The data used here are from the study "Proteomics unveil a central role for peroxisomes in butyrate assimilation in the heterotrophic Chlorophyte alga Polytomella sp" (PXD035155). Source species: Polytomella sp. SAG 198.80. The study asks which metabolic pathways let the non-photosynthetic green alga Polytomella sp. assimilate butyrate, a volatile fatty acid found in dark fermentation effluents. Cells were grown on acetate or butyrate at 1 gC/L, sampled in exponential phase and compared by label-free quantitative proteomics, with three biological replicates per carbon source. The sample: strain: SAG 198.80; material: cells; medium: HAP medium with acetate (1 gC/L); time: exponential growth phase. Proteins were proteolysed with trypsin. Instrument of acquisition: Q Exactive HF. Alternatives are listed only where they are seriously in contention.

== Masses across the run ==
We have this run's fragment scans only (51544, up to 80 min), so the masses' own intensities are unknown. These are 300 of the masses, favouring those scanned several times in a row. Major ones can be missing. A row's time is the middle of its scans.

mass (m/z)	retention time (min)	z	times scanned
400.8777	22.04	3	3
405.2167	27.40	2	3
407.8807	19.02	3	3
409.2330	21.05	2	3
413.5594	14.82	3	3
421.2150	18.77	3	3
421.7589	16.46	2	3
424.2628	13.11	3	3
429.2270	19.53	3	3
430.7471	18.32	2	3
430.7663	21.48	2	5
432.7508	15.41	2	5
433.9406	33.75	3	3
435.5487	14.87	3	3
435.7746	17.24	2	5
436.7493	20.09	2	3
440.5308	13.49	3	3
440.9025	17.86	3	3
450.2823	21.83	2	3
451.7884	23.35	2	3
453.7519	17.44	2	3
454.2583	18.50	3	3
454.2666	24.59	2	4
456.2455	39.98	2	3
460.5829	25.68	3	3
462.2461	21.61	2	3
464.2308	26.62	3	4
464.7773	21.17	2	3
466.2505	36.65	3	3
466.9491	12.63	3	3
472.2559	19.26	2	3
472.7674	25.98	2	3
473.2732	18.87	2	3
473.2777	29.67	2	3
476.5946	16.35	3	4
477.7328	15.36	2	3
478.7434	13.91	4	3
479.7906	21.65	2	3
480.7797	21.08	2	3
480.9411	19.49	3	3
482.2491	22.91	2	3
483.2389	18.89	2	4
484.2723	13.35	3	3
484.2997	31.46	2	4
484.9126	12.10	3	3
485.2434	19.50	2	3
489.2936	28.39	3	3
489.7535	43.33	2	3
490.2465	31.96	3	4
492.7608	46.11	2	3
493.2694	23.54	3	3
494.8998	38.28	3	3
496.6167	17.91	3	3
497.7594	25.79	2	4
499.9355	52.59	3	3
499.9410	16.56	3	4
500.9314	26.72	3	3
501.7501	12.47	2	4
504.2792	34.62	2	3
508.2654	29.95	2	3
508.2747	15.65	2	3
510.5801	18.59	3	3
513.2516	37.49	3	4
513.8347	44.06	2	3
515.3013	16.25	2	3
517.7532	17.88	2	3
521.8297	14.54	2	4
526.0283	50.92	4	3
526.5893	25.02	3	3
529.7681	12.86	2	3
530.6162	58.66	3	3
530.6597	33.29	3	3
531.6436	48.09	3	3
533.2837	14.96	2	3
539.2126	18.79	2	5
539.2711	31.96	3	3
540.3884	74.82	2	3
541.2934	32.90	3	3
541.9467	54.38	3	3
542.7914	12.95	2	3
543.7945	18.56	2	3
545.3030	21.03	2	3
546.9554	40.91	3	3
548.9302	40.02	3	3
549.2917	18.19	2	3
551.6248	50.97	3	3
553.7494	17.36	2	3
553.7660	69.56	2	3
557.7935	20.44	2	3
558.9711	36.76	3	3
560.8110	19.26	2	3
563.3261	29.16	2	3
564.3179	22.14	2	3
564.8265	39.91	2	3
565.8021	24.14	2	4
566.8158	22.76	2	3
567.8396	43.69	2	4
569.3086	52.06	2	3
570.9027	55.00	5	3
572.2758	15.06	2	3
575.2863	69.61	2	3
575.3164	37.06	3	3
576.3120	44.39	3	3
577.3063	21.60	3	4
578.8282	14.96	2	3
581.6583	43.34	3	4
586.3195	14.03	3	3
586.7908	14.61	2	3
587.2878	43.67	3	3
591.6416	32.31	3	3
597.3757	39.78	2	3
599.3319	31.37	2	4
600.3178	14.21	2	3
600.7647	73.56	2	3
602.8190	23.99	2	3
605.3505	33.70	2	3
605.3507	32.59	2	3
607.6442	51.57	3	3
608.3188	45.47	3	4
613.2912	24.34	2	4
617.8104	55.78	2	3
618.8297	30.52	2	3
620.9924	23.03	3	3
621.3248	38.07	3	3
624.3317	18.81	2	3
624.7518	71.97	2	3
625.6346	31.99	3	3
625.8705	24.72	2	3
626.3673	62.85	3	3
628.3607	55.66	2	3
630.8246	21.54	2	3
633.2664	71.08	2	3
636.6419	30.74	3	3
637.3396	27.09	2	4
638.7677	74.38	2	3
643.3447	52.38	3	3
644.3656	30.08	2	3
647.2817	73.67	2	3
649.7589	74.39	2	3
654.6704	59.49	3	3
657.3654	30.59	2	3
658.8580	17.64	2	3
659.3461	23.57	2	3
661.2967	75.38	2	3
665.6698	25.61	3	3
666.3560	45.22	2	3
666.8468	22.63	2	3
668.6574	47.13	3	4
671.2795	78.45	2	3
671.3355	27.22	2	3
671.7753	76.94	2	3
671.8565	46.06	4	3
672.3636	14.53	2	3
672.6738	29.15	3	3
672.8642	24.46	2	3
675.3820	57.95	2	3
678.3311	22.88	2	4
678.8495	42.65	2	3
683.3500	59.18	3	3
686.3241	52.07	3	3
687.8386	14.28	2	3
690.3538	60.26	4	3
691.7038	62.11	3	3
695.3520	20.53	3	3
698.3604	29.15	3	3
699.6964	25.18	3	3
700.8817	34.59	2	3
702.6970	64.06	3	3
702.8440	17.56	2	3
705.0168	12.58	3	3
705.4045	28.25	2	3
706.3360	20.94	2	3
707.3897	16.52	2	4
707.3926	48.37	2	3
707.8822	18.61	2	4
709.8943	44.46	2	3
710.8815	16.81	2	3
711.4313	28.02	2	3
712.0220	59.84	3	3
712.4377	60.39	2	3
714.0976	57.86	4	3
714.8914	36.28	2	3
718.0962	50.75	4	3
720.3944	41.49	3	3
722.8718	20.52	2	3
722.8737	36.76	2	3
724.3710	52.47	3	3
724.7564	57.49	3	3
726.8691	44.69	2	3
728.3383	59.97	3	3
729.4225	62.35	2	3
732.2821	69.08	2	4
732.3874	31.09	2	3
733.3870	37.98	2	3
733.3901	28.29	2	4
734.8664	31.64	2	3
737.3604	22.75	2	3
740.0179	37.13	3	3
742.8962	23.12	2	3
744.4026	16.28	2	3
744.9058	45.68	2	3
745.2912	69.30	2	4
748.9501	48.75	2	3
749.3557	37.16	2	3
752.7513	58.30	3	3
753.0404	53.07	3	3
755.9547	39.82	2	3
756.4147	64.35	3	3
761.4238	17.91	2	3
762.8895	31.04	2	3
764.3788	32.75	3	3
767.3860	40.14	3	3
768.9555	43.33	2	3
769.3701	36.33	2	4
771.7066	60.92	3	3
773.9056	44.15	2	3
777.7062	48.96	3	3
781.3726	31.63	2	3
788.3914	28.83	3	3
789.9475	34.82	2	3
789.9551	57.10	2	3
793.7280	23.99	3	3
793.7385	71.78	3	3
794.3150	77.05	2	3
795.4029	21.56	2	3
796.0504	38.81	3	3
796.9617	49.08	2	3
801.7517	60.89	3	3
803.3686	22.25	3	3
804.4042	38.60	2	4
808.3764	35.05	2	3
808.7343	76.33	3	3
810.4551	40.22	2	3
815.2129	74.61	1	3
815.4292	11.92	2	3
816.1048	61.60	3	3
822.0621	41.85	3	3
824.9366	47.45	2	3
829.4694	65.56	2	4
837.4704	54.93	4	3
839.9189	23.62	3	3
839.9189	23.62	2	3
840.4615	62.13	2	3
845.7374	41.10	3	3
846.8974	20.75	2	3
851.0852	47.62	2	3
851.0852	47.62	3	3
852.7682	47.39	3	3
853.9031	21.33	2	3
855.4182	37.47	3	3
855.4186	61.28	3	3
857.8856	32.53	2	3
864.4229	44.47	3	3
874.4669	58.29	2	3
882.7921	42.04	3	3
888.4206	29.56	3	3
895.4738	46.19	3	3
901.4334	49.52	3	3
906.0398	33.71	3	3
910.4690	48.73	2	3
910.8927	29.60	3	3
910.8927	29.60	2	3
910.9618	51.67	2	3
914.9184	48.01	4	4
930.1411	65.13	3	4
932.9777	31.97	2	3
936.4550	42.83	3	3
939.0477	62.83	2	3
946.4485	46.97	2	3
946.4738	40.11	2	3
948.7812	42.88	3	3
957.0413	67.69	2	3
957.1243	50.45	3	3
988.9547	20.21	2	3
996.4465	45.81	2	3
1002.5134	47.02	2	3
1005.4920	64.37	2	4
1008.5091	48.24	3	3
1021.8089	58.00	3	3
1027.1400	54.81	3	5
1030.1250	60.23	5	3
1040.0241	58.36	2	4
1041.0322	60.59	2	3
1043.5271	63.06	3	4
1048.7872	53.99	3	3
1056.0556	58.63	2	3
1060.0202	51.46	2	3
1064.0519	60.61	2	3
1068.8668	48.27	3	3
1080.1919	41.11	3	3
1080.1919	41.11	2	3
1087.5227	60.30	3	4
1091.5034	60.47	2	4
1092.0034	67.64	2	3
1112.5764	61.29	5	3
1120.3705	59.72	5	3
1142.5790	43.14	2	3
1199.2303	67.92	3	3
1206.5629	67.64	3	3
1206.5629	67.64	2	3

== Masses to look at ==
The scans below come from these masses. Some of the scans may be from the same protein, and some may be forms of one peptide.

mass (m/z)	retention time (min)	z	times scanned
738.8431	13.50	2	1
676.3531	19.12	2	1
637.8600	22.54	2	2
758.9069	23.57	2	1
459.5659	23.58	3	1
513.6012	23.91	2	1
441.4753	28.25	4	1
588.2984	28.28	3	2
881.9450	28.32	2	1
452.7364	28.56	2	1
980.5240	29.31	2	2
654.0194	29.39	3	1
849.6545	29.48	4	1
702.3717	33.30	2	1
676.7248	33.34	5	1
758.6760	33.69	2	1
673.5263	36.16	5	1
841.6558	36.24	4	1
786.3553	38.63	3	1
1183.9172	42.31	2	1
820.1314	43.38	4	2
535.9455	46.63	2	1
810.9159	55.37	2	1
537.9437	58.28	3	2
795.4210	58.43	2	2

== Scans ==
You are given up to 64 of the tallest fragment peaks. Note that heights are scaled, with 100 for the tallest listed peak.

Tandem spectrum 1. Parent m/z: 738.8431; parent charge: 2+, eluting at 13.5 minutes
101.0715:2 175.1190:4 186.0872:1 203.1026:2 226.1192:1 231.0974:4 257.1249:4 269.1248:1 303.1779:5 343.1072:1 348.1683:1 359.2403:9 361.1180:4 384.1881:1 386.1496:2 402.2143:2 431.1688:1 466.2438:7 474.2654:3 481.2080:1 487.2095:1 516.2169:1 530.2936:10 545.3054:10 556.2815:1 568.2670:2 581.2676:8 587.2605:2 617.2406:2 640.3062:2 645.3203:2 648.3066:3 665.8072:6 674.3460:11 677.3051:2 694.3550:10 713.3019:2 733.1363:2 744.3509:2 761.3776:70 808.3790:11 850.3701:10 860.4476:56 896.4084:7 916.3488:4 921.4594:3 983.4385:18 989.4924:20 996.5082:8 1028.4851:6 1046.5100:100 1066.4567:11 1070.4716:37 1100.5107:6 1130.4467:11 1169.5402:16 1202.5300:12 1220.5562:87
Sequences that fit:
1) AGQC[Propionamide]GEVSEADLAR, 90%
Fragment assignments:
- 101.0715: a2
- 175.1190: y1
- 186.0872: int GQ
- 257.1249: b3
- 343.1072: int C[Propionamide]GE-18
- 359.2403: y3
- 361.1180: int C[Propionamide]GE
- 431.1688: b4
- 474.2654: y4
- 545.3054: y5
- 617.2406: b6
- 665.8072: y12-18^2+
- 674.3460: y6
- 744.3509: y7-17
- 761.3776: y7
- 860.4476: y8
- 989.4924: y9
- 1046.5100: y10
- 1220.5562: y11

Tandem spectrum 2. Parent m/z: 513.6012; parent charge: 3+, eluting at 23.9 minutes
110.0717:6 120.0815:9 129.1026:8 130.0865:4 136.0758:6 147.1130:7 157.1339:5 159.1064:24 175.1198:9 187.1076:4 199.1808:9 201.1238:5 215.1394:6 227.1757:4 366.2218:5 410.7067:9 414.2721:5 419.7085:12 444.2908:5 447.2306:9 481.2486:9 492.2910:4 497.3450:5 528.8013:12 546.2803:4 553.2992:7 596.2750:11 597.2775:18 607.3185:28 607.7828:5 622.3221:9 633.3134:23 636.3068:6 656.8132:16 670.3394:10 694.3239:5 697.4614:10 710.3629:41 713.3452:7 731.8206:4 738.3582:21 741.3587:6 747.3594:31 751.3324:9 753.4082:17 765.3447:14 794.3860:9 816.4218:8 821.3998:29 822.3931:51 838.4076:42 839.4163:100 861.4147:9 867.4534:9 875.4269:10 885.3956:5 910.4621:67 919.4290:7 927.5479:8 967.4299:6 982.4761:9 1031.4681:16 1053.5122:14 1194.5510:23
Sequences that fit:
1) ILVC[Carbamidomethyl]ADGATSPLATK, carrying a sodium ion in place of a proton (+21.982 Da) at an undetermined site, 90%
Fragment assignments:
- 129.1026: y1-18
- 130.0865: y1-17
- 147.1130: y1
- 199.1808: a2
- 227.1757: b2
- 414.2721: y4-18
- 656.8132: y13^2+
- 694.3239: b6
- 713.3452: y14^2+
- 751.3324: b7
- 794.3860: a8
- 822.3931: b8
- 982.4761: y10
- 1053.5122: y11

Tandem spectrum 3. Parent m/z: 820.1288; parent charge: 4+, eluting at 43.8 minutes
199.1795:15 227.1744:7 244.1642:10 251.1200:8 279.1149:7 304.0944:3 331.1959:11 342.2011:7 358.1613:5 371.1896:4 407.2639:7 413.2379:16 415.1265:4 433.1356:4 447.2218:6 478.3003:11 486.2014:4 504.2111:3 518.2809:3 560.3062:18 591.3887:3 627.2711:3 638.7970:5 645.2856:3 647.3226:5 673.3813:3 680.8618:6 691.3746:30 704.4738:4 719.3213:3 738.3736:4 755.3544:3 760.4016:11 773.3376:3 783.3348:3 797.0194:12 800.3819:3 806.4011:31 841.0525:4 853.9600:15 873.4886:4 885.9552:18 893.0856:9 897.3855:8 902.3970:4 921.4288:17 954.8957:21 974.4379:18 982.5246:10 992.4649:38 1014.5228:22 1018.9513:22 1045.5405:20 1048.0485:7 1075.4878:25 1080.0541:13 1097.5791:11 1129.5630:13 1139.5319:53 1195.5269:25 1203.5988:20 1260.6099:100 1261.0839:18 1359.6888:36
Sequences that fit:
1) ILEDMGVLQELKDNNEC[Carbamidomethyl]HFADN[Deamidated]GGFVSPK, 98%
Fragment assignments:
- 199.1795: a2
- 227.1744: b2
- 244.1642: y2
- 304.0944: int DMG
- 331.1959: y3
- 358.1613: int LED
- 371.1896: int LQE
- 413.2379: y4-17
- 433.1356: int EDMG
- 560.3062: y5-17
- 638.7970: y12^2+
- 691.3746: y7
- 783.3348: y14^2+
- 806.4011: y8
- 897.3855: y16^2+
- 921.4288: y9
- 954.8957: y17^2+
- 992.4649: y10
- 1075.4878: y19^2+
- 1139.5319: y11
- 1195.5269: y21-17^2+

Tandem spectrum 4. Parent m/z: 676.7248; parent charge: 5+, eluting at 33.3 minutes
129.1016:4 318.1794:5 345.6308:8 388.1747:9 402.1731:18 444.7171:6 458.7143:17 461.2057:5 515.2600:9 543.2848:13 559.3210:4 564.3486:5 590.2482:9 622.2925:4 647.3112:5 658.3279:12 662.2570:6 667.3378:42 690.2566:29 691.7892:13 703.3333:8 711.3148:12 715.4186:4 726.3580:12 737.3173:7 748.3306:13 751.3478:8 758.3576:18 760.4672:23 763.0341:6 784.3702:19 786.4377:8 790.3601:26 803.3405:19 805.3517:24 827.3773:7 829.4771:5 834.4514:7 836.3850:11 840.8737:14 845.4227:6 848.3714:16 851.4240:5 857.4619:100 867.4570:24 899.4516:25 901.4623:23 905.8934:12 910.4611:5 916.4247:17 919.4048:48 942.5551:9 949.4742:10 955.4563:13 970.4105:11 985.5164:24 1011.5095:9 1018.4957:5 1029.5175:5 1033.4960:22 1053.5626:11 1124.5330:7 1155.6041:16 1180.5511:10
Sequences that fit:
1) ANHDDHLIIVGDAAGHIDPLTGEGIHTAM[Oxidation]MGGK, 45%
2) ANHDDHLIIVGDAAGHIDPLTGEGIHTAMM[Oxidation]GGK, 45%
Fragment assignments for the leading candidate:
- 129.1016: y1-18
- 345.6308: b6^2+
- 402.1731: b7^2+
- 458.7143: b8^2+
- 515.2600: b9^2+
- 622.2925: b18^3+
- 647.3112: y7-64
- 662.2570: a6
- 690.2566: b6
- 711.3148: y7
- 751.3478: y23^3+
- 758.3576: y15^2+
- 784.3702: y24^3+
- 803.3405: b7
- 848.3714: y8
- 916.4247: b8
- 1011.5095: b9-18
- 1029.5175: b9

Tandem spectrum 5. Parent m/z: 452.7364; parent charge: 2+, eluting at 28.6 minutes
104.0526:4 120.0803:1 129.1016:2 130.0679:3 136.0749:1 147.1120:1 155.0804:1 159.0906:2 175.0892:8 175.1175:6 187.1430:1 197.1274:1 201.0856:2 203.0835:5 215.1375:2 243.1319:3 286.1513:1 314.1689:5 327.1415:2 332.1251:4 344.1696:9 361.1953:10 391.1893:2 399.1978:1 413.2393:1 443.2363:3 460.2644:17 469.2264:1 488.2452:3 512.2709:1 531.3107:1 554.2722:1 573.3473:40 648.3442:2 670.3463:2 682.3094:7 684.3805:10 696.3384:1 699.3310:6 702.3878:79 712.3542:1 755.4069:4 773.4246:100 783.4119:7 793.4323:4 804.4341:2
Sequences that fit:
1) MAELVWR, 99%
Fragment assignments:
- 104.0526: Imm-M
- 159.0906: Imm-W
- 175.0892: a2
- 175.1175: y1
- 201.0856: int AE
- 203.0835: b2
- 215.1375: int EL-28
- 243.1319: int EL
- 286.1513: int VW
- 314.1689: int AEL
- 332.1251: b3
- 344.1696: y2-17
- 361.1953: y2
- 413.2393: int AELV
- 443.2363: y3-17
- 460.2644: y3
- 573.3473: y4
- 684.3805: y5-18
- 702.3878: y5
- 755.4069: y6-18
- 773.4246: y6

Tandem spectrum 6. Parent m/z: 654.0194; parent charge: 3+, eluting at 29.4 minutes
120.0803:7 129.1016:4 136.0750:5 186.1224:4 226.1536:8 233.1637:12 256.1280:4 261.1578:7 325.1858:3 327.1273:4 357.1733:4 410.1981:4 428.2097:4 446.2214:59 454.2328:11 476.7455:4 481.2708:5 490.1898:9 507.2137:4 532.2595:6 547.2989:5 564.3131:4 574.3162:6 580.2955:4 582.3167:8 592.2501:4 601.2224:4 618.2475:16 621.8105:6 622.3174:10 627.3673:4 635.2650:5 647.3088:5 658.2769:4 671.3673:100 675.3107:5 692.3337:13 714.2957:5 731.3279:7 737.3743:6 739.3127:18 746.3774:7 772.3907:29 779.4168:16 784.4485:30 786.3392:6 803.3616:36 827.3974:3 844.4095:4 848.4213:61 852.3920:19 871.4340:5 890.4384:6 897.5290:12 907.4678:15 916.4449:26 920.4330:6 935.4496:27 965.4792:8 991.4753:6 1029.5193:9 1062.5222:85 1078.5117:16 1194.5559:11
Sequences that fit:
1) FLGKPDNYQLLPKPASTA, 90%
Fragment assignments:
- 120.0803: Imm-F
- 136.0750: Imm-Y
- 233.1637: a2
- 256.1280: int PAS
- 261.1578: b2
- 327.1273: int PDN
- 357.1733: int PAST
- 428.2097: y5-18
- 446.2214: y5
- 481.2708: int PKPAS
- 490.1898: int PDNY
- 532.2595: b9^2+
- 574.3162: y6
- 582.3167: int PKPAST
- 618.2475: int PDNYQ
- 671.3673: y7
- 731.3279: int PDNYQL
- 772.3907: b7
- 784.4485: y8
- 897.5290: y9
- 935.4496: b8

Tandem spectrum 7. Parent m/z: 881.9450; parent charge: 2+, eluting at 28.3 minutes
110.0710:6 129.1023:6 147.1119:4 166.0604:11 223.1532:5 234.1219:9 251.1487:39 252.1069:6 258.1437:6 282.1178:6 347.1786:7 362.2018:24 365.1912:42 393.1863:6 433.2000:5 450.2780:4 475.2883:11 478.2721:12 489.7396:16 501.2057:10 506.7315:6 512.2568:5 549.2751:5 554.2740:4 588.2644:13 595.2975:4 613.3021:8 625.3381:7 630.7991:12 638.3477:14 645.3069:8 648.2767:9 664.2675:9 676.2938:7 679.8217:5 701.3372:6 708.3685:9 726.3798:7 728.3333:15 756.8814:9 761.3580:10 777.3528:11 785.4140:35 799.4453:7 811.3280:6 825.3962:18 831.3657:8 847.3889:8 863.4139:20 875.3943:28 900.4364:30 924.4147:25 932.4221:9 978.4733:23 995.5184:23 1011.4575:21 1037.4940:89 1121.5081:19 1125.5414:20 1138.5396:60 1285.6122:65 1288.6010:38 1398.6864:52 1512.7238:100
Sequences that fit:
1) IHNLFTHDFYLSQK, 99%
Fragment assignments:
- 110.0710: Imm-H
- 129.1023: y1-18
- 147.1119: y1
- 223.1532: a2
- 251.1487: b2
- 252.1069: int HN
- 258.1437: y2-17
- 347.1786: b3-18
- 362.2018: y3
- 365.1912: b3
- 450.2780: a4
- 475.2883: y4
- 478.2721: b4
- 489.7396: b8^2+
- 501.2057: int FTHD
- 512.2568: int HNLF
- 554.2740: b9-18^2+
- 625.3381: b5
- 638.3477: y5
- 701.3372: b11^2+
- 708.3685: b6-18
- 726.3798: b6
- 756.8814: y12^2+
- 785.4140: y6
- 825.3962: y13^2+
- 900.4364: y7
- 978.4733: b8
- 1037.4940: y8
- 1121.5081: y9-17
- 1125.5414: b9
- 1138.5396: y9
- 1285.6122: y10
- 1288.6010: b10
- 1398.6864: y11
- 1512.7238: y12

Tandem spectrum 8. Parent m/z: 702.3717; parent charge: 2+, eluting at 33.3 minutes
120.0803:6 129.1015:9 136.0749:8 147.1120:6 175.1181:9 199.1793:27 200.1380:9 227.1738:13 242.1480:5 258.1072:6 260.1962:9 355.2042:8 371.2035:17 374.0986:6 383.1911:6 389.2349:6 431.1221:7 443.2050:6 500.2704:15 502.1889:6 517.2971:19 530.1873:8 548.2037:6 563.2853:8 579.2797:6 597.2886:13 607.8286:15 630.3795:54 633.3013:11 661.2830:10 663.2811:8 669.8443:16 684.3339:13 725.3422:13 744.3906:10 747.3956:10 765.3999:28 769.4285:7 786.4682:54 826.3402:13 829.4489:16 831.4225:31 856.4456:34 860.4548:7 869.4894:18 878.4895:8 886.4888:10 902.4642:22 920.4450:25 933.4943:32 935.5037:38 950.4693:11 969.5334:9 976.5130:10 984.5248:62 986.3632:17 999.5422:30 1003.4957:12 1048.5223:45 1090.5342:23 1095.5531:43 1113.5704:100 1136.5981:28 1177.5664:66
Sequences that fit:
1) ILEDM[Oxidation]GVLQELK, 99%
Fragment assignments:
- 129.1015: y1-18
- 147.1120: y1
- 199.1793: a2
- 227.1738: b2
- 260.1962: y2
- 389.2349: y3
- 500.2704: y4-17
- 517.2971: y4
- 630.3795: y5
- 769.4285: y7-17
- 786.4682: y7
- 933.4943: y8
- 984.5248: y9-64
- 1048.5223: y9
- 1113.5704: y10-64
- 1177.5664: y10

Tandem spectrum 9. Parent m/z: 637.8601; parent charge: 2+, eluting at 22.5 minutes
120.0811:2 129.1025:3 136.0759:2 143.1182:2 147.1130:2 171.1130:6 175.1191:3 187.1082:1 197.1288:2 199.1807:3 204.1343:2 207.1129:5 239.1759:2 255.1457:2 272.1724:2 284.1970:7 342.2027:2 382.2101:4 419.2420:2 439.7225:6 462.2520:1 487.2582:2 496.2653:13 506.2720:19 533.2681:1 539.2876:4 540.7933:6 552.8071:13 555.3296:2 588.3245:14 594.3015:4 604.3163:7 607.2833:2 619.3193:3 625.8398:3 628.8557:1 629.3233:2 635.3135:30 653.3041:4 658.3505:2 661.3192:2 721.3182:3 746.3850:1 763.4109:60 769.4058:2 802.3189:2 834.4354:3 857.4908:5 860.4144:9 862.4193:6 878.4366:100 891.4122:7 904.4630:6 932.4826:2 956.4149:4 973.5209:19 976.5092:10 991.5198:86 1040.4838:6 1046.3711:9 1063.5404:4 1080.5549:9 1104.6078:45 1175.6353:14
Sequences that fit:
1) VALLDKESFPR, 99%
Fragment assignments:
- 120.0811: Imm-F
- 143.1182: a2
- 171.1130: b2
- 175.1191: y1
- 255.1457: y2-17
- 272.1724: y2
- 284.1970: b3
- 342.2027: int LLD
- 382.2101: y6^2+
- 419.2420: y3
- 439.7225: y7^2+
- 487.2582: y8-18^2+
- 496.2653: y8^2+
- 506.2720: y4
- 552.8071: y9^2+
- 588.3245: y10^2+
- 628.8557: precursor-18^2+
- 635.3135: y5
- 746.3850: y6-17
- 763.4109: y6
- 878.4366: y7
- 991.5198: y8
- 1104.6078: y9
- 1175.6353: y10

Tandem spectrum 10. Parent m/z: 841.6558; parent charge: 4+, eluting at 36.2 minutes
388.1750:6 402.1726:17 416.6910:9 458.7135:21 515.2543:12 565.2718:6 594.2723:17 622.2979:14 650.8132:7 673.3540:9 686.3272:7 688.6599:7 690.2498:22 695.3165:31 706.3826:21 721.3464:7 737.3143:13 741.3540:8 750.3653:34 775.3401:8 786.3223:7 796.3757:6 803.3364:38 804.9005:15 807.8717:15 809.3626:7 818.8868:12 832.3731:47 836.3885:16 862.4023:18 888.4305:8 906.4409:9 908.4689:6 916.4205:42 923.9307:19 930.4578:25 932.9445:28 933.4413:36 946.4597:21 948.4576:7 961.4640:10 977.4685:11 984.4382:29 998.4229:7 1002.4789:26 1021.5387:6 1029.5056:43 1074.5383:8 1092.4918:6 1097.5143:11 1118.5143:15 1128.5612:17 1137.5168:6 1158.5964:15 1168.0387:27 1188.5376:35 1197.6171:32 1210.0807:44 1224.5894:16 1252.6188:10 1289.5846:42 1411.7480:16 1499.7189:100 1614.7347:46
Sequences that fit:
1) ANHDDHLIIVGDAAGHIDPLTGEGIHTAMMGGK, 99%
Fragment assignments:
- 402.1726: b7^2+
- 416.6910: y8^2+
- 458.7135: b8^2+
- 515.2543: b9^2+
- 594.2723: y6
- 622.2979: b18^3+
- 650.8132: b12^2+
- 686.3272: b13^2+
- 688.6599: y21^3+
- 690.2498: b6
- 695.3165: y7
- 741.3540: b15-18^2+
- 750.3653: b15^2+
- 775.3401: a7
- 786.3223: b7-17
- 803.3364: b7
- 807.8717: y16^2+
- 818.8868: b16^2+
- 832.3731: y8
- 888.4305: a8
- 916.4205: b8
- 923.9307: b18-18^2+
- 932.9445: b18^2+
- 933.4413: b18^2+ iso1
- 961.4640: y19^2+
- 1002.4789: y10
- 1029.5056: b9
- 1118.5143: y23^2+
- 1128.5612: b10
- 1168.0387: y24^2+
- 1188.5376: y12
- 1210.0807: b24^2+
- 1224.5894: y25^2+
- 1289.5846: y13
- 1499.7189: b15
- 1614.7347: y16

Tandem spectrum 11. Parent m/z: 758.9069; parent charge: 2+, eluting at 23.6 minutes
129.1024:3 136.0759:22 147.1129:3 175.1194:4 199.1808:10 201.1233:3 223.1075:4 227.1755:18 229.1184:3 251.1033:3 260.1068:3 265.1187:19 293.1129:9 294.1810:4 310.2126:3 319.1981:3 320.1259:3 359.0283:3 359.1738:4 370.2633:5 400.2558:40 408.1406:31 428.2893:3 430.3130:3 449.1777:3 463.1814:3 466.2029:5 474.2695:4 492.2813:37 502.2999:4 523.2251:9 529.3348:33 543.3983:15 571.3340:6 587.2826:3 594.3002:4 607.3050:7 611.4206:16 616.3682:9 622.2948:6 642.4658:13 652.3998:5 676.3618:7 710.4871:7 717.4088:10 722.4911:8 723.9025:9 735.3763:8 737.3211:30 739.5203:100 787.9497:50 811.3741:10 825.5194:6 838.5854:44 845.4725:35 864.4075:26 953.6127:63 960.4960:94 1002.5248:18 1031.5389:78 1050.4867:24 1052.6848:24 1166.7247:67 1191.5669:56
Against scan 2, the neutral mass is about 21.98 Da lighter. Recurring here: scan 2's b2 and y1. Moved by the same mass: that scan's y10 to 960.4960, y11 to 1031.5389.
Sequences that fit:
1) ILVC[Carbamidomethyl]ADGATSPLATK, 99%
Fragment assignments:
- 129.1024: y1-18
- 147.1129: y1
- 199.1808: a2
- 227.1755: b2
- 319.1981: y3
- 529.3348: y5
- 587.2826: y12-18^2+
- 616.3682: y6
- 717.4088: y7
- 845.4725: y9
- 960.4960: y10
- 1031.5389: y11
- 1191.5669: y12
Probably mixed in: YSSEWEQDPTFK [z=2] - b2 251.1033, y2 294.1810, y4 492.2813, y5 607.3050, y7 864.4075, y8 1050.4867

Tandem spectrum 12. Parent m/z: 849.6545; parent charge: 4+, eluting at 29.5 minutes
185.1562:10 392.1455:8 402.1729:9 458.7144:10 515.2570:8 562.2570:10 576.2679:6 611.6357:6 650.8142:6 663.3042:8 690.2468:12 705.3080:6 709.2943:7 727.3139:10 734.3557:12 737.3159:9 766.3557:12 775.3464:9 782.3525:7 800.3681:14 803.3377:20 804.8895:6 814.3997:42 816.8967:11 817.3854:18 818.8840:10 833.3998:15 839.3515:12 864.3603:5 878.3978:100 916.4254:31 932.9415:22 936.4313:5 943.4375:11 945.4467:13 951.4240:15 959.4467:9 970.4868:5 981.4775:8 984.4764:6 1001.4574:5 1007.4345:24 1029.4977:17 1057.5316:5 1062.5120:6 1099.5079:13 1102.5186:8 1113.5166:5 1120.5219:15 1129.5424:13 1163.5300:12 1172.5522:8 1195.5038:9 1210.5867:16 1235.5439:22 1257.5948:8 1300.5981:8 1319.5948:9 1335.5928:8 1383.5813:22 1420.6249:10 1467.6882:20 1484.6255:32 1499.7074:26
Compared with scan 10, this peptide measures about 31.99 Da heavier. The peaks in common include scan 10's b8, b8^2+, b9, b9^2+, b12^2+, b15, b16^2+ and b18^2+. Moved by the same mass: scan 10's y7 to 727.3139, y8 to 864.3603.
Sequences that fit:
1) ANHDDHLIIVGDAAGHIDPLTGEGIHTAM[Oxidation]M[Oxidation]GGK, 90%
Fragment assignments:
- 402.1729: b7^2+
- 458.7144: b8^2+
- 515.2570: b9^2+
- 650.8142: b12^2+
- 663.3042: y7-64
- 690.2468: b6
- 709.2943: y7-18
- 727.3139: y7
- 766.3557: y15^2+
- 775.3464: a7
- 800.3681: y8-64
- 803.3377: b7
- 818.8840: b16^2+
- 864.3603: y8
- 916.4254: b8
- 932.9415: b18^2+
- 959.4467: y9-18
- 981.4775: b19^2+
- 1029.4977: b9
- 1099.5079: y11-64
- 1163.5300: y11
- 1172.5522: b23-18^2+
- 1257.5948: b25-18^2+
- 1300.5981: b12
- 1499.7074: b15

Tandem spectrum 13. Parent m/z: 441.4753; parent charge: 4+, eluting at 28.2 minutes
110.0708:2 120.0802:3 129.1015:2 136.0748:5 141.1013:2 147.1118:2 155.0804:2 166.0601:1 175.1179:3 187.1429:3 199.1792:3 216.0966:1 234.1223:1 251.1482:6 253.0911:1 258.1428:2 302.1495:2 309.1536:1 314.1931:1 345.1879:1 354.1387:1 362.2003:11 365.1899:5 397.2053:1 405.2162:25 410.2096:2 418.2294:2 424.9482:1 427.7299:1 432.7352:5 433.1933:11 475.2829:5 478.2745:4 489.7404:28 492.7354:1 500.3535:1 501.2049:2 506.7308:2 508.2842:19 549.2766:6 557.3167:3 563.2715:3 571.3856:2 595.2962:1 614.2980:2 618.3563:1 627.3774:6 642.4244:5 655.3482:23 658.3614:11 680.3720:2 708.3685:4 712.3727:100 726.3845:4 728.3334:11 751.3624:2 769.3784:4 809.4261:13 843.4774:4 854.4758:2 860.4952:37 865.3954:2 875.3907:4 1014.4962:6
The same neutral mass as scan 7, in a different charge state and at about the same time. The peaks in common include scan 7's b2, b3, b4, b6, b8^2+, y1, y3 and y4.
Sequences that fit:
1) IHNLFTHDFYLSQK, 99%
Fragment assignments:
- 110.0708: Imm-H
- 120.0802: Imm-F
- 129.1015: y1-18
- 136.0748: Imm-Y
- 147.1118: y1
- 251.1482: b2
- 258.1428: y2-17
- 362.2003: y3
- 365.1899: b3
- 475.2829: y4
- 478.2745: b4
- 489.7404: b8^2+
- 563.2715: b9^2+
- 708.3685: b6-18
- 726.3845: b6

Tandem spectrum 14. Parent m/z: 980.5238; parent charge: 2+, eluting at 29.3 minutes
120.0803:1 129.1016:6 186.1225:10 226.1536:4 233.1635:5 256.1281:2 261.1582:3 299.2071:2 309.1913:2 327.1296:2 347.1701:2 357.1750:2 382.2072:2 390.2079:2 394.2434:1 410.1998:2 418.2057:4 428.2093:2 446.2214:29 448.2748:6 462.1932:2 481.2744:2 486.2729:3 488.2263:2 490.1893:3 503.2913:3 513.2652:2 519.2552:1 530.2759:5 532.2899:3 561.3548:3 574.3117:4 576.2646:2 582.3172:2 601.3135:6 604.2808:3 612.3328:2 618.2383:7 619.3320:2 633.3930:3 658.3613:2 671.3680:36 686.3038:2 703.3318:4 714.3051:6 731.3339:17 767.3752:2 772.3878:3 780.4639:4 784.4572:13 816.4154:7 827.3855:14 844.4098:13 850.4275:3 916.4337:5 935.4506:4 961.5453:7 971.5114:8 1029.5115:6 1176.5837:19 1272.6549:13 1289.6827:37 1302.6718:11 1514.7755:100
The same neutral mass as scan 6, in a different charge state and at about the same time. The peaks in common include scan 6's b2, b7, b8, y5, y6, y7 and y8.
Sequences that fit:
1) FLGKPDNYQLLPKPASTA, 99%
Fragment assignments:
- 120.0803: Imm-F
- 186.1225: int GK
- 226.1536: int KP
- 233.1635: a2
- 256.1281: int PAS
- 261.1582: b2
- 299.2071: int LGK
- 327.1296: int PDN
- 357.1750: int PAST
- 394.2434: int PKPA
- 428.2093: y5-18
- 446.2214: y5
- 481.2744: int PKPAS
- 490.1893: int PDNY
- 519.2552: int NYQL
- 574.3117: y6
- 582.3172: int PKPAST
- 658.3613: b6
- 671.3680: y7
- 731.3339: int PDNYQL
- 772.3878: b7
- 784.4572: y8
- 935.4506: b8
- 971.5114: precursor-18^2+
- 1176.5837: b10
- 1272.6549: b11-17
- 1289.6827: b11
- 1302.6718: y12
- 1514.7755: y14

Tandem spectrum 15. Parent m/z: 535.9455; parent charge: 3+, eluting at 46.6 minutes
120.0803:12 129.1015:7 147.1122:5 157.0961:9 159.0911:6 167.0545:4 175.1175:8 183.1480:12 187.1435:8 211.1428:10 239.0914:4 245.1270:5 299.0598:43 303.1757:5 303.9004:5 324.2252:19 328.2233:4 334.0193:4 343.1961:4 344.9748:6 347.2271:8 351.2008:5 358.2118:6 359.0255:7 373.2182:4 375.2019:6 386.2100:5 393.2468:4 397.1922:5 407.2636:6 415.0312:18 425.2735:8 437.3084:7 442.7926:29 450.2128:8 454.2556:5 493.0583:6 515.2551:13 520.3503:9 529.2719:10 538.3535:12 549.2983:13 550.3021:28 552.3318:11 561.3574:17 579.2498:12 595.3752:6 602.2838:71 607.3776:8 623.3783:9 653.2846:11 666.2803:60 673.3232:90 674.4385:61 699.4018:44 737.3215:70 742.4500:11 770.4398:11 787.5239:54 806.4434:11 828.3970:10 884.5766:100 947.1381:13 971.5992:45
Sequences that fit:
1) FPILLDAVASEM[Oxidation]QR, 99%
Fragment assignments:
- 120.0803: Imm-F
- 175.1175: y1
- 245.1270: b2
- 303.1757: y2
- 324.2252: int PIL
- 358.2118: b3
- 386.2100: y3-64
- 437.3084: int PILL
- 450.2128: y3
- 515.2551: y4-64
- 552.3318: int PILLD
- 579.2498: y4
- 602.2838: y5-64
- 666.2803: y5
- 673.3232: y6-64
- 699.4018: b6
- 737.3215: y6
- 742.4500: a7
- 770.4398: b7

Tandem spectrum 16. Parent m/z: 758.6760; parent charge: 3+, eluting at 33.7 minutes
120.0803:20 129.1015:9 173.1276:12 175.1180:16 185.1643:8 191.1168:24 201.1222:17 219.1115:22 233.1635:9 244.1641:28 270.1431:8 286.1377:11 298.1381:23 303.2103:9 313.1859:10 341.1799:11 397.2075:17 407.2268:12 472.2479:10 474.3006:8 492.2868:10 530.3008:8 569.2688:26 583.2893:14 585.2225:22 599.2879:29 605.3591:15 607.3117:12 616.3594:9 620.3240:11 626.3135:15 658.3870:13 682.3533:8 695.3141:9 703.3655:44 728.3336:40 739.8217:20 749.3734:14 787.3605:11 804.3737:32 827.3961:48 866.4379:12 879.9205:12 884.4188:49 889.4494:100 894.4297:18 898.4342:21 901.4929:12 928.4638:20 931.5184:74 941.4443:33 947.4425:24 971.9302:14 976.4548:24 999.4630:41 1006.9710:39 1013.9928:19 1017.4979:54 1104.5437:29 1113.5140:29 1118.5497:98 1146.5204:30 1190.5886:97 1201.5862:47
Sequences that fit:
1) AFIEGGSHNTNFDGVC[Propionamide]FYPK, 40%
Fragment assignments:
- 120.0803: Imm-F
- 129.1015: y1-18
- 191.1168: a2
- 219.1115: b2
- 244.1641: y2
- 407.2268: y3
- 728.3336: y5
- 827.3961: y6
- 884.4188: y7
- 971.9302: y17^2+
- 999.4630: y8
- 1146.5204: y9

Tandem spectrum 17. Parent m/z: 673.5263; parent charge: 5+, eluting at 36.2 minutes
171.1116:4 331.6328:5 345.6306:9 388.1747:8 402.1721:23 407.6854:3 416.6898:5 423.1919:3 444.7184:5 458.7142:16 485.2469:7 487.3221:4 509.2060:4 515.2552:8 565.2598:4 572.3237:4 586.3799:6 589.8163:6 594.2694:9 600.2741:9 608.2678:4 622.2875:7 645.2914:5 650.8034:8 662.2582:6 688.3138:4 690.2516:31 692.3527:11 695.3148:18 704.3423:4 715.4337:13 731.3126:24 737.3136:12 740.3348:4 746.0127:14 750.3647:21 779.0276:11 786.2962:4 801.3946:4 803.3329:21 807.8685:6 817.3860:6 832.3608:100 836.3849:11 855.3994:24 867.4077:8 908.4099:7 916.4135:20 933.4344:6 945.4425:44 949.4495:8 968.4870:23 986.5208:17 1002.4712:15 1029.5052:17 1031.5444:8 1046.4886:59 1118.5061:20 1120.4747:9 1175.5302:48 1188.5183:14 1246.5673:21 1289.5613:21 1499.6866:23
Same neutral mass as scan 10, in a different charge state and at about the same time. Shared peaks include that scan's y7, y8, y8^2+, y10, y12, y13, y16^2+ and y23^2+.
Sequences that fit:
1) ANHDDHLIIVGDAAGHIDPLTGEGIHTAMMGGK, 90%
Fragment assignments:
- 345.6306: b6^2+
- 402.1721: b7^2+
- 407.6854: y8-18^2+
- 416.6898: y8^2+
- 423.1919: int GHID
- 458.7142: b8^2+
- 515.2552: b9^2+
- 594.2694: y6
- 622.2875: b18^3+
- 645.2914: y13^2+
- 650.8034: b12^2+
- 662.2582: a6
- 690.2516: b6
- 692.3527: b20^3+
- 695.3148: y7
- 746.0127: y23^3+
- 750.3647: b15^2+
- 779.0276: y24^3+
- 786.2962: b7-17
- 803.3329: b7
- 807.8685: y16^2+
- 832.3608: y8
- 855.3994: y17-18^2+
- 916.4135: b8
- 945.4425: y9
- 1002.4712: y10
- 1029.5052: b9
- 1118.5061: y23^2+
- 1188.5183: y12
- 1289.5613: y13
- 1499.6866: b15

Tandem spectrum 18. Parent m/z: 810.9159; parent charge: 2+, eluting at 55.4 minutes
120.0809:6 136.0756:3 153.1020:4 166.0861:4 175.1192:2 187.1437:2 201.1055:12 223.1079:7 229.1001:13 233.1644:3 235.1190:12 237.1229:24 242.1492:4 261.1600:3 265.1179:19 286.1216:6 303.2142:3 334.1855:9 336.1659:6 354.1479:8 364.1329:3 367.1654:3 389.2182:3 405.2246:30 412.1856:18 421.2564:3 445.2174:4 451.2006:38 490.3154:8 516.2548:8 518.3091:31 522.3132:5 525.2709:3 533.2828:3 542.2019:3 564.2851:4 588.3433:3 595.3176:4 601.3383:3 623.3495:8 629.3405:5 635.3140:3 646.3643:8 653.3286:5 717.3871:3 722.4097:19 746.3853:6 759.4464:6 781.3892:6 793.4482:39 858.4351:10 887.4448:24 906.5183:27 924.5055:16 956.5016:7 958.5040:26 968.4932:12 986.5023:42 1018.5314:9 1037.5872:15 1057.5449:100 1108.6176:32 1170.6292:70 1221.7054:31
Sequences that fit:
1) TYFLQPHVAIPMGF, 99%
Fragment assignments:
- 120.0809: Imm-F
- 136.0756: Imm-Y
- 166.0861: y1
- 201.1055: int PM-28
- 223.1079: y2
- 229.1001: int PM
- 233.1644: int FL-28
- 235.1190: int PH
- 237.1229: a2
- 242.1492: int LQ
- 261.1600: int FL
- 265.1179: b2
- 286.1216: int PMG
- 334.1855: int PHV
- 354.1479: y3
- 389.2182: int FLQ
- 405.2246: int PHVA
- 412.1856: b3
- 421.2564: int HVAI
- 451.2006: y4
- 518.3091: int PHVAI
- 525.2709: b4
- 564.2851: y5
- 653.3286: b5
- 887.4448: b7
- 968.4932: y9
- 986.5023: b8
- 1057.5449: b9
- 1170.6292: b10

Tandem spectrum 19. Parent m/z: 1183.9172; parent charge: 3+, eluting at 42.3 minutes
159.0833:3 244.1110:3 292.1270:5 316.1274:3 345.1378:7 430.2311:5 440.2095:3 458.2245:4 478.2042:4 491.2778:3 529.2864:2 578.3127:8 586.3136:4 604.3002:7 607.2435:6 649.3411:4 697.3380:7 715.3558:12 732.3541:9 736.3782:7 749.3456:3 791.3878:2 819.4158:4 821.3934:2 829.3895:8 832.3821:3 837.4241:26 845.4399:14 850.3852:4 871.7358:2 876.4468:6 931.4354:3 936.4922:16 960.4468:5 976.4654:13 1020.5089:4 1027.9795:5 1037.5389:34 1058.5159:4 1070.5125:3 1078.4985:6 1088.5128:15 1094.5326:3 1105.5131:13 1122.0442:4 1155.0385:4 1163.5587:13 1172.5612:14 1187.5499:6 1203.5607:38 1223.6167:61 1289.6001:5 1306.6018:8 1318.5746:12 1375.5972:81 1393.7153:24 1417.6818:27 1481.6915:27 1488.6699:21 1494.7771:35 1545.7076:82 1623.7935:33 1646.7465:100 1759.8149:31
Sequences that fit:
1) TGADLKENFEVTGATFDKETGLWTVTSASGTSVK isolated at M+2, 90%
2) TGADLKEN[Deamidated]FEVTGATFDKETGLWTVTSASGTSVK isolated at M+1, 5%
Fragment assignments for the leading candidate:
- 345.1378: b4
- 440.2095: b5-18
- 458.2245: b5
- 491.2778: y5
- 578.3127: y6
- 586.3136: b6
- 649.3411: y7
- 697.3380: b7-18
- 715.3558: b7
- 736.3782: y8
- 819.4158: y9-18
- 829.3895: b8
- 832.3821: b16-18^2+
- 837.4241: y9
- 876.4468: y17^2+
- 936.4922: y10
- 976.4654: b9
- 1020.5089: y11-17
- 1037.5389: y11
- 1105.5131: b10
- 1122.0442: y22^2+
- 1163.5587: y23-18^2+
- 1172.5612: y23^2+
- 1187.5499: b11-17
- 1223.6167: y12
- 1306.6018: b24^2+
- 1393.7153: y14
- 1481.6915: y28^2+
- 1494.7771: y15
- 1623.7935: y16

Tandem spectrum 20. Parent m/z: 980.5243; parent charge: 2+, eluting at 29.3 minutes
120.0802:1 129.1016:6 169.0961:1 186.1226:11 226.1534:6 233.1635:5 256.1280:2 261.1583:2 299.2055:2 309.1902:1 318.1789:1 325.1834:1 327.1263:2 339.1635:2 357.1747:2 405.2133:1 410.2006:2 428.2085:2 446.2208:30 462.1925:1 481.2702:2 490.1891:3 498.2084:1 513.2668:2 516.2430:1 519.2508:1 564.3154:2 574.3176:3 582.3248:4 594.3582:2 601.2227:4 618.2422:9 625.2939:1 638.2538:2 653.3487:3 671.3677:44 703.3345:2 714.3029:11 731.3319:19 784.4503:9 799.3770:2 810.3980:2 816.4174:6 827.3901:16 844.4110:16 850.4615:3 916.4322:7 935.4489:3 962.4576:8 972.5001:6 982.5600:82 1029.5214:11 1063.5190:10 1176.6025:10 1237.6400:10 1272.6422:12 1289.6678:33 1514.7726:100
Same precursor as scan 14 and at about the same time. The peaks in common include that scan's b8, b10, b11, y5, y6, y7, y8 and y14.
Sequences that fit:
1) FLGKPDNYQLLPKPASTA, 99%
Fragment assignments:
- 120.0802: Imm-F
- 169.0961: int PA
- 186.1226: int GK
- 226.1534: int KP
- 233.1635: a2
- 256.1280: int PAS
- 261.1583: b2
- 299.2055: int LGK
- 318.1789: b3
- 327.1263: int PDN
- 357.1747: int PAST
- 405.2133: int YQL
- 428.2085: y5-18
- 446.2208: y5
- 481.2702: int PKPAS
- 490.1891: int PDNY
- 519.2508: int NYQL
- 574.3176: y6
- 582.3248: int PKPAST
- 653.3487: y7-18
- 671.3677: y7
- 731.3319: int PDNYQL
- 784.4503: y8
- 850.4615: y16^2+
- 935.4489: b8
- 1063.5190: b9
- 1176.6025: b10
- 1272.6422: b11-17
- 1289.6678: b11
- 1514.7726: y14

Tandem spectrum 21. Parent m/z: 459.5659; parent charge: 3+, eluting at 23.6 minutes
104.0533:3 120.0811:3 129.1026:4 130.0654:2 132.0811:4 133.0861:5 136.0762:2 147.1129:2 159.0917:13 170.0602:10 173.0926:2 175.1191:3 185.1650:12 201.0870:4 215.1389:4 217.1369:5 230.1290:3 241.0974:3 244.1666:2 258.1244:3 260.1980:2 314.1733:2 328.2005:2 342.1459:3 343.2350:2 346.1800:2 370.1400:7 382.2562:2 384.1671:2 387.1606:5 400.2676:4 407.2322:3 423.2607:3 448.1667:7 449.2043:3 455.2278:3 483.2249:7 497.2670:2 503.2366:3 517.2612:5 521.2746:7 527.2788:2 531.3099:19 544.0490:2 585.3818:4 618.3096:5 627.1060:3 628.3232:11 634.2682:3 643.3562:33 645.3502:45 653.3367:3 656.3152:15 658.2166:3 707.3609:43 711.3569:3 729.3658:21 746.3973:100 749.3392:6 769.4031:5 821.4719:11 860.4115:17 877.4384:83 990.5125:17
Sequences that fit:
1) WAEIMTNMRPK, 99%
Fragment assignments:
- 104.0533: Imm-M
- 129.1026: y1-18
- 147.1129: y1
- 159.0917: Imm-W
- 173.0926: int AE-28
- 201.0870: int AE
- 230.1290: a2
- 244.1666: y2
- 258.1244: b2
- 314.1733: int AEI
- 346.1800: int IMT
- 382.2562: y3-18
- 387.1606: b3
- 400.2676: y3
- 503.2366: int TNMR
- 531.3099: y4
- 628.3232: y5-17
- 645.3502: y5
- 729.3658: y6-17
- 746.3973: y6
- 860.4115: y7-17
- 877.4384: y7
- 990.5125: y8

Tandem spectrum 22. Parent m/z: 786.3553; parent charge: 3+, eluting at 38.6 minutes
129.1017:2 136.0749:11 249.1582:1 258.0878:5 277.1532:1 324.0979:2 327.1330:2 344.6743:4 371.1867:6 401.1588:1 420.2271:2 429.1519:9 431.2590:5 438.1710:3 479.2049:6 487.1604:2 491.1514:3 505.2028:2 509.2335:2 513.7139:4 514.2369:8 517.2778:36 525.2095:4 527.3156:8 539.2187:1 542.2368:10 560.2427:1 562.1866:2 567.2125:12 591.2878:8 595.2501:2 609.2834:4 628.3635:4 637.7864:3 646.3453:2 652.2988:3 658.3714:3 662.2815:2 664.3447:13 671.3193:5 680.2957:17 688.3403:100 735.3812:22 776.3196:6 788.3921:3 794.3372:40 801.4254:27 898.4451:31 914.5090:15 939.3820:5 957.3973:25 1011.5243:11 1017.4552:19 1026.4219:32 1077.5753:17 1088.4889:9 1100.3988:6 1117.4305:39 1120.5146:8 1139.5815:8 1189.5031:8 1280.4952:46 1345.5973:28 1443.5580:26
Sequences that fit:
1) HANDELNYC[Carbamidomethyl]YYLIPC[Carbamidomethyl]GNIK, 99%
Fragment assignments:
- 129.1017: y1-18
- 136.0749: Imm-Y
- 249.1582: int YL-28
- 258.0878: int PC[Carbamidomethyl]
- 277.1532: int YL
- 324.0979: int YC[Carbamidomethyl]
- 327.1330: int YY
- 344.6743: y6^2+
- 429.1519: int PC[Carbamidomethyl]GN
- 431.2590: y4
- 438.1710: b4
- 479.2049: b8^2+
- 487.1604: int YC[Carbamidomethyl]Y
- 539.2187: a5
- 542.2368: int PC[Carbamidomethyl]GNI
- 567.2125: b5
- 591.2878: y5
- 652.2988: a6
- 662.2815: b6-18
- 671.3193: y6-17
- 680.2957: b6
- 688.3403: y6
- 794.3372: b7
- 801.4254: y7
- 914.5090: y8
- 939.3820: b8-18
- 957.3973: b8
- 1077.5753: y9
- 1100.3988: b9-17
- 1117.4305: b9
- 1280.4952: b10
- 1443.5580: b11
Probably mixed in: KLEGVTC[Carbamidomethyl]NDAEGALYAFPC[Carbamidomethyl]IK [z=3] - y3 420.2271, y4 517.2778, b5 527.3156, b6 628.3635, y5 664.3447, y6 735.3812, b7 788.3921, y7 898.4451, y8 1011.5243, b9 1017.4552, y10 1139.5815, b13 1345.5973

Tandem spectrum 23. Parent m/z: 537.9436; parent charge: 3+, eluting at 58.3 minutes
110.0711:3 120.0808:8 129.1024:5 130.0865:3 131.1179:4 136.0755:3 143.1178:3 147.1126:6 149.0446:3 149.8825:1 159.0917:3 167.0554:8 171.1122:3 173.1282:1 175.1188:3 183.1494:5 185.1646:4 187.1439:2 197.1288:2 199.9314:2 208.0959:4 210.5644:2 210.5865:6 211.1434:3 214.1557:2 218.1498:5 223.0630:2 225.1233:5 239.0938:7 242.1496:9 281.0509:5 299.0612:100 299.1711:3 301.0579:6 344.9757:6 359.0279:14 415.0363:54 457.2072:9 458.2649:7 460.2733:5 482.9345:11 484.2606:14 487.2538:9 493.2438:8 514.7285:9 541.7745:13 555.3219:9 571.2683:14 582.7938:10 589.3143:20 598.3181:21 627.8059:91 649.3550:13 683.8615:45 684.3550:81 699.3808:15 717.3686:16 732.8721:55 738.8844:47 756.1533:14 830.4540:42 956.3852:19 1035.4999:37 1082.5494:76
Sequences that fit:
1) FPILLDAVASEMQR with a sodium ion in place of a proton (+21.982 Da); the site is not settled, 90%
Fragment assignments:
- 120.0808: Imm-F
- 175.1188: y1
- 242.1496: int AVA
- 457.2072: y8^2+
- 514.7285: y9^2+
- 571.2683: y10^2+
- 627.8059: y11^2+
- 684.3550: y12^2+
- 732.8721: y13^2+

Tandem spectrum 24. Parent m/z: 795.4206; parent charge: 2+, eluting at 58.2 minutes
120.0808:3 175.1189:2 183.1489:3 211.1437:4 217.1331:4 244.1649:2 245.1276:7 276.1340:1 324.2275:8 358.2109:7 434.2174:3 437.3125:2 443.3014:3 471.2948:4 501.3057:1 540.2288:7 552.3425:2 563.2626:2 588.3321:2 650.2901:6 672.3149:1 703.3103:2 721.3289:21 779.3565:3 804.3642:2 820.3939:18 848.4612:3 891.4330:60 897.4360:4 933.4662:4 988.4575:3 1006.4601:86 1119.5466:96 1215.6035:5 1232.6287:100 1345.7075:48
Relative to scan 15, this peptide measures about 15.99 Da lighter. The peaks in common include that scan's b2, b3 and y1. Shifted by that mass: scan 15's y3 to 434.2174, y4 to 563.2626, y5 to 650.2901, y6 to 721.3289.
Sequences that fit:
1) FPILLDAVASEMQR, 99%
Fragment assignments:
- 120.0808: Imm-F
- 175.1189: y1
- 183.1489: int PI-28
- 211.1437: int PI
- 217.1331: a2
- 245.1276: b2
- 324.2275: int PIL
- 358.2109: b3
- 434.2174: y3
- 437.3125: int PILL
- 443.3014: a4
- 471.2948: b4
- 563.2626: y4
- 650.2901: y5
- 703.3103: y6-18
- 721.3289: y6
- 820.3939: y7
- 891.4330: y8
- 988.4575: y9-18
- 1006.4601: y9
- 1119.5466: y10
- 1215.6035: y11-17
- 1232.6287: y11
- 1345.7075: y12

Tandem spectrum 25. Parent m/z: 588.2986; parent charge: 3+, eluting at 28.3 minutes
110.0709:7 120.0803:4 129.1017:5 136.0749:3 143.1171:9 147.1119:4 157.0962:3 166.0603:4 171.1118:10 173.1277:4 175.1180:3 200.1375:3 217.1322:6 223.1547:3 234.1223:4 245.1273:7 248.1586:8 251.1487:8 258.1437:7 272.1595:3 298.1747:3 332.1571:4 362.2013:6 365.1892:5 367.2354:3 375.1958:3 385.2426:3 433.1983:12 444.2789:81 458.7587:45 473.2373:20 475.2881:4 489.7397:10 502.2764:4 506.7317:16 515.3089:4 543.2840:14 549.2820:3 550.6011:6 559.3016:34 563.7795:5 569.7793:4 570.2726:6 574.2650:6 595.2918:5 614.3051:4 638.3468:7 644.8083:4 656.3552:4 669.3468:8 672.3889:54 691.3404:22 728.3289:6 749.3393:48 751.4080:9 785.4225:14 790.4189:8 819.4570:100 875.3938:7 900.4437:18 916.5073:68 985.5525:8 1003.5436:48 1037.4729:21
Same neutral mass as scan 7, at another charge and at about the same time. The peaks in common include scan 7's b3, b8^2+, y1, y3, y4, y5, y6 and y7.
Sequences that fit:
1) IHNLFTHDFYLSQK, 90%
Fragment assignments:
- 110.0709: Imm-H
- 120.0803: Imm-F
- 129.1017: y1-18
- 136.0749: Imm-Y
- 147.1119: y1
- 223.1547: a2
- 251.1487: b2
- 258.1437: y2-17
- 362.2013: y3
- 365.1892: b3
- 475.2881: y4
- 489.7397: b8^2+
- 550.6011: y13^3+
- 569.7793: y9^2+
- 638.3468: y5
- 644.8083: b10^2+
- 691.3404: y11-17^2+
- 785.4225: y6
- 900.4437: y7

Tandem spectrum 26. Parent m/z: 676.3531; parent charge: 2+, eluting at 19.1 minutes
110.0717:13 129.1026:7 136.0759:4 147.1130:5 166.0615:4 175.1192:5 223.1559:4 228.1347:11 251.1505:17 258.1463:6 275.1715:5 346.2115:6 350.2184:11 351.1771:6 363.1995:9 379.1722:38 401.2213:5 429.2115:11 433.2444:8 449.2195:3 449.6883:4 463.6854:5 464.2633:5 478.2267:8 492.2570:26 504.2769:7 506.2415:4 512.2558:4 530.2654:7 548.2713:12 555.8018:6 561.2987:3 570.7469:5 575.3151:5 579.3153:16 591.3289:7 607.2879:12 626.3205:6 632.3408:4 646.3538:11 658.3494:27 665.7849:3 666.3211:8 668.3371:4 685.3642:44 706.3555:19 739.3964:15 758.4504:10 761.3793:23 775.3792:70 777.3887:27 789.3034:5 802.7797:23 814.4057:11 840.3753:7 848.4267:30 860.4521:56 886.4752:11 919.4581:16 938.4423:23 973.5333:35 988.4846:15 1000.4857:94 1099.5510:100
Sequences that fit:
1) [Acetyl]-AQHIVDAAASAQK, 99%
Fragment assignments:
- 110.0717: Imm-H
- 129.1026: y1-18
- 147.1130: y1
- 258.1463: y2-17
- 275.1715: y2
- 346.2115: y3
- 350.2184: int HIV
- 351.1771: a3
- 379.1722: b3
- 433.2444: y4
- 464.2633: a4
- 492.2570: b4
- 504.2769: y5
- 530.2654: b11-18^2+
- 555.8018: y11^2+
- 575.3151: y6
- 591.3289: b5
- 646.3538: y7
- 706.3555: b6
- 761.3793: y8
- 777.3887: b7
- 848.4267: b8
- 860.4521: y9
- 919.4581: b9
- 973.5333: y10
- 988.4846: b10-18

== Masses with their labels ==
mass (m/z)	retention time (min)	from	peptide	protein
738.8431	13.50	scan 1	AGQC[Propionamide]GEVSEADLAR	FAD-binding domain-containing protein (A0A7S0UUD0)
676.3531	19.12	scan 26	[Acetyl]-AQHIVDAAASAQK	FAD-binding domain-containing protein (A0A7S0UUD0)
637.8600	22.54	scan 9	VALLDKESFPR	FAD-binding domain-containing protein (A0A7S0UUD0)
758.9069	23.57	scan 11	ILVC[Carbamidomethyl]ADGATSPLATK	FAD-binding domain-containing protein (A0A7S0UUD0)
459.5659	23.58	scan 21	WAEIMTNMRPK	FAD-binding domain-containing protein (A0A7S0UUD0)
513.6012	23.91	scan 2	ILVC[Carbamidomethyl]ADGATSPLATK with a sodium ion in place of a proton (+21.982 Da); the site is not settled	FAD-binding domain-containing protein (A0A7S0UUD0)
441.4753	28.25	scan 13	IHNLFTHDFYLSQK	FAD-binding domain-containing protein (A0A7S0UUD0)
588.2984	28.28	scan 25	IHNLFTHDFYLSQK	FAD-binding domain-containing protein (A0A7S0UUD0)
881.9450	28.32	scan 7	IHNLFTHDFYLSQK	FAD-binding domain-containing protein (A0A7S0UUD0)
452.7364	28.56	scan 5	MAELVWR	FAD-binding domain-containing protein (A0A7S0UUD0)
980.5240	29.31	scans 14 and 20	FLGKPDNYQLLPKPASTA	FAD-binding domain-containing protein (A0A7S0UUD0)
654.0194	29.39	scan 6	FLGKPDNYQLLPKPASTA	FAD-binding domain-containing protein (A0A7S0UUD0)
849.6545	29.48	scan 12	ANHDDHLIIVGDAAGHIDPLTGEGIHTAM[Oxidation]M[Oxidation]GGK	FAD-binding domain-containing protein (A0A7S0UUD0)
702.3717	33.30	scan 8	ILEDM[Oxidation]GVLQELK	FAD-binding domain-containing protein (A0A7S0UUD0)
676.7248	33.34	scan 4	ANHDDHLIIVGDAAGHIDPLTGEGIHTAM[Oxidation]MGGK (site uncertain)	FAD-binding domain-containing protein (A0A7S0UUD0)
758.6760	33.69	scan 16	AFIEGGSHNTNFDGVC[Propionamide]FYPK (only a guess)	FAD-binding domain-containing protein (A0A7S0UUD0), if the peptide is right
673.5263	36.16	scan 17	ANHDDHLIIVGDAAGHIDPLTGEGIHTAMMGGK	FAD-binding domain-containing protein (A0A7S0UUD0)
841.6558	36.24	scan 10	ANHDDHLIIVGDAAGHIDPLTGEGIHTAMMGGK	FAD-binding domain-containing protein (A0A7S0UUD0)
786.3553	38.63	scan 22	HANDELNYC[Carbamidomethyl]YYLIPC[Carbamidomethyl]GNIK	FAD-binding domain-containing protein (A0A7S0UUD0)
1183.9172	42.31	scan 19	TGADLKENFEVTGATFDKETGLWTVTSASGTSVK isolated at M+2	FAD-binding domain-containing protein (A0A7S0UUD0)
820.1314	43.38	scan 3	ILEDMGVLQELKDNNEC[Carbamidomethyl]HFADN[Deamidated]GGFVSPK	FAD-binding domain-containing protein (A0A7S0UUD0)
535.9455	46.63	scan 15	FPILLDAVASEM[Oxidation]QR	FAD-binding domain-containing protein (A0A7S0UUD0)
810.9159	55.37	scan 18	TYFLQPHVAIPMGF	FAD-binding domain-containing protein (A0A7S0UUD0)
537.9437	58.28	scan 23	FPILLDAVASEMQR plus a sodium ion in place of a proton (+21.982 Da), site not determined	FAD-binding domain-containing protein (A0A7S0UUD0)
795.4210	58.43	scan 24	FPILLDAVASEMQR	FAD-binding domain-containing protein (A0A7S0UUD0)

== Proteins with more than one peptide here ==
- Scans 1, 2, 3, 4, 5, 6, 7, 8, 9, 10, 11, 12, 13, 14, 15, 17, 18, 19, 20, 21, 22, 23, 24, 25 and 26: 15 peptides of FAD-binding domain-containing protein (PPAR00522_LOCUS5801, A0A7S0UUD0, Polytomella parva). These scans cover residues 2-14, 88-98, 113-141, 177-210, 213-227, 273-305, 344-376, 403-437, 446-470 and 481-498 of its 498 residues. Scan 16 may belong here too.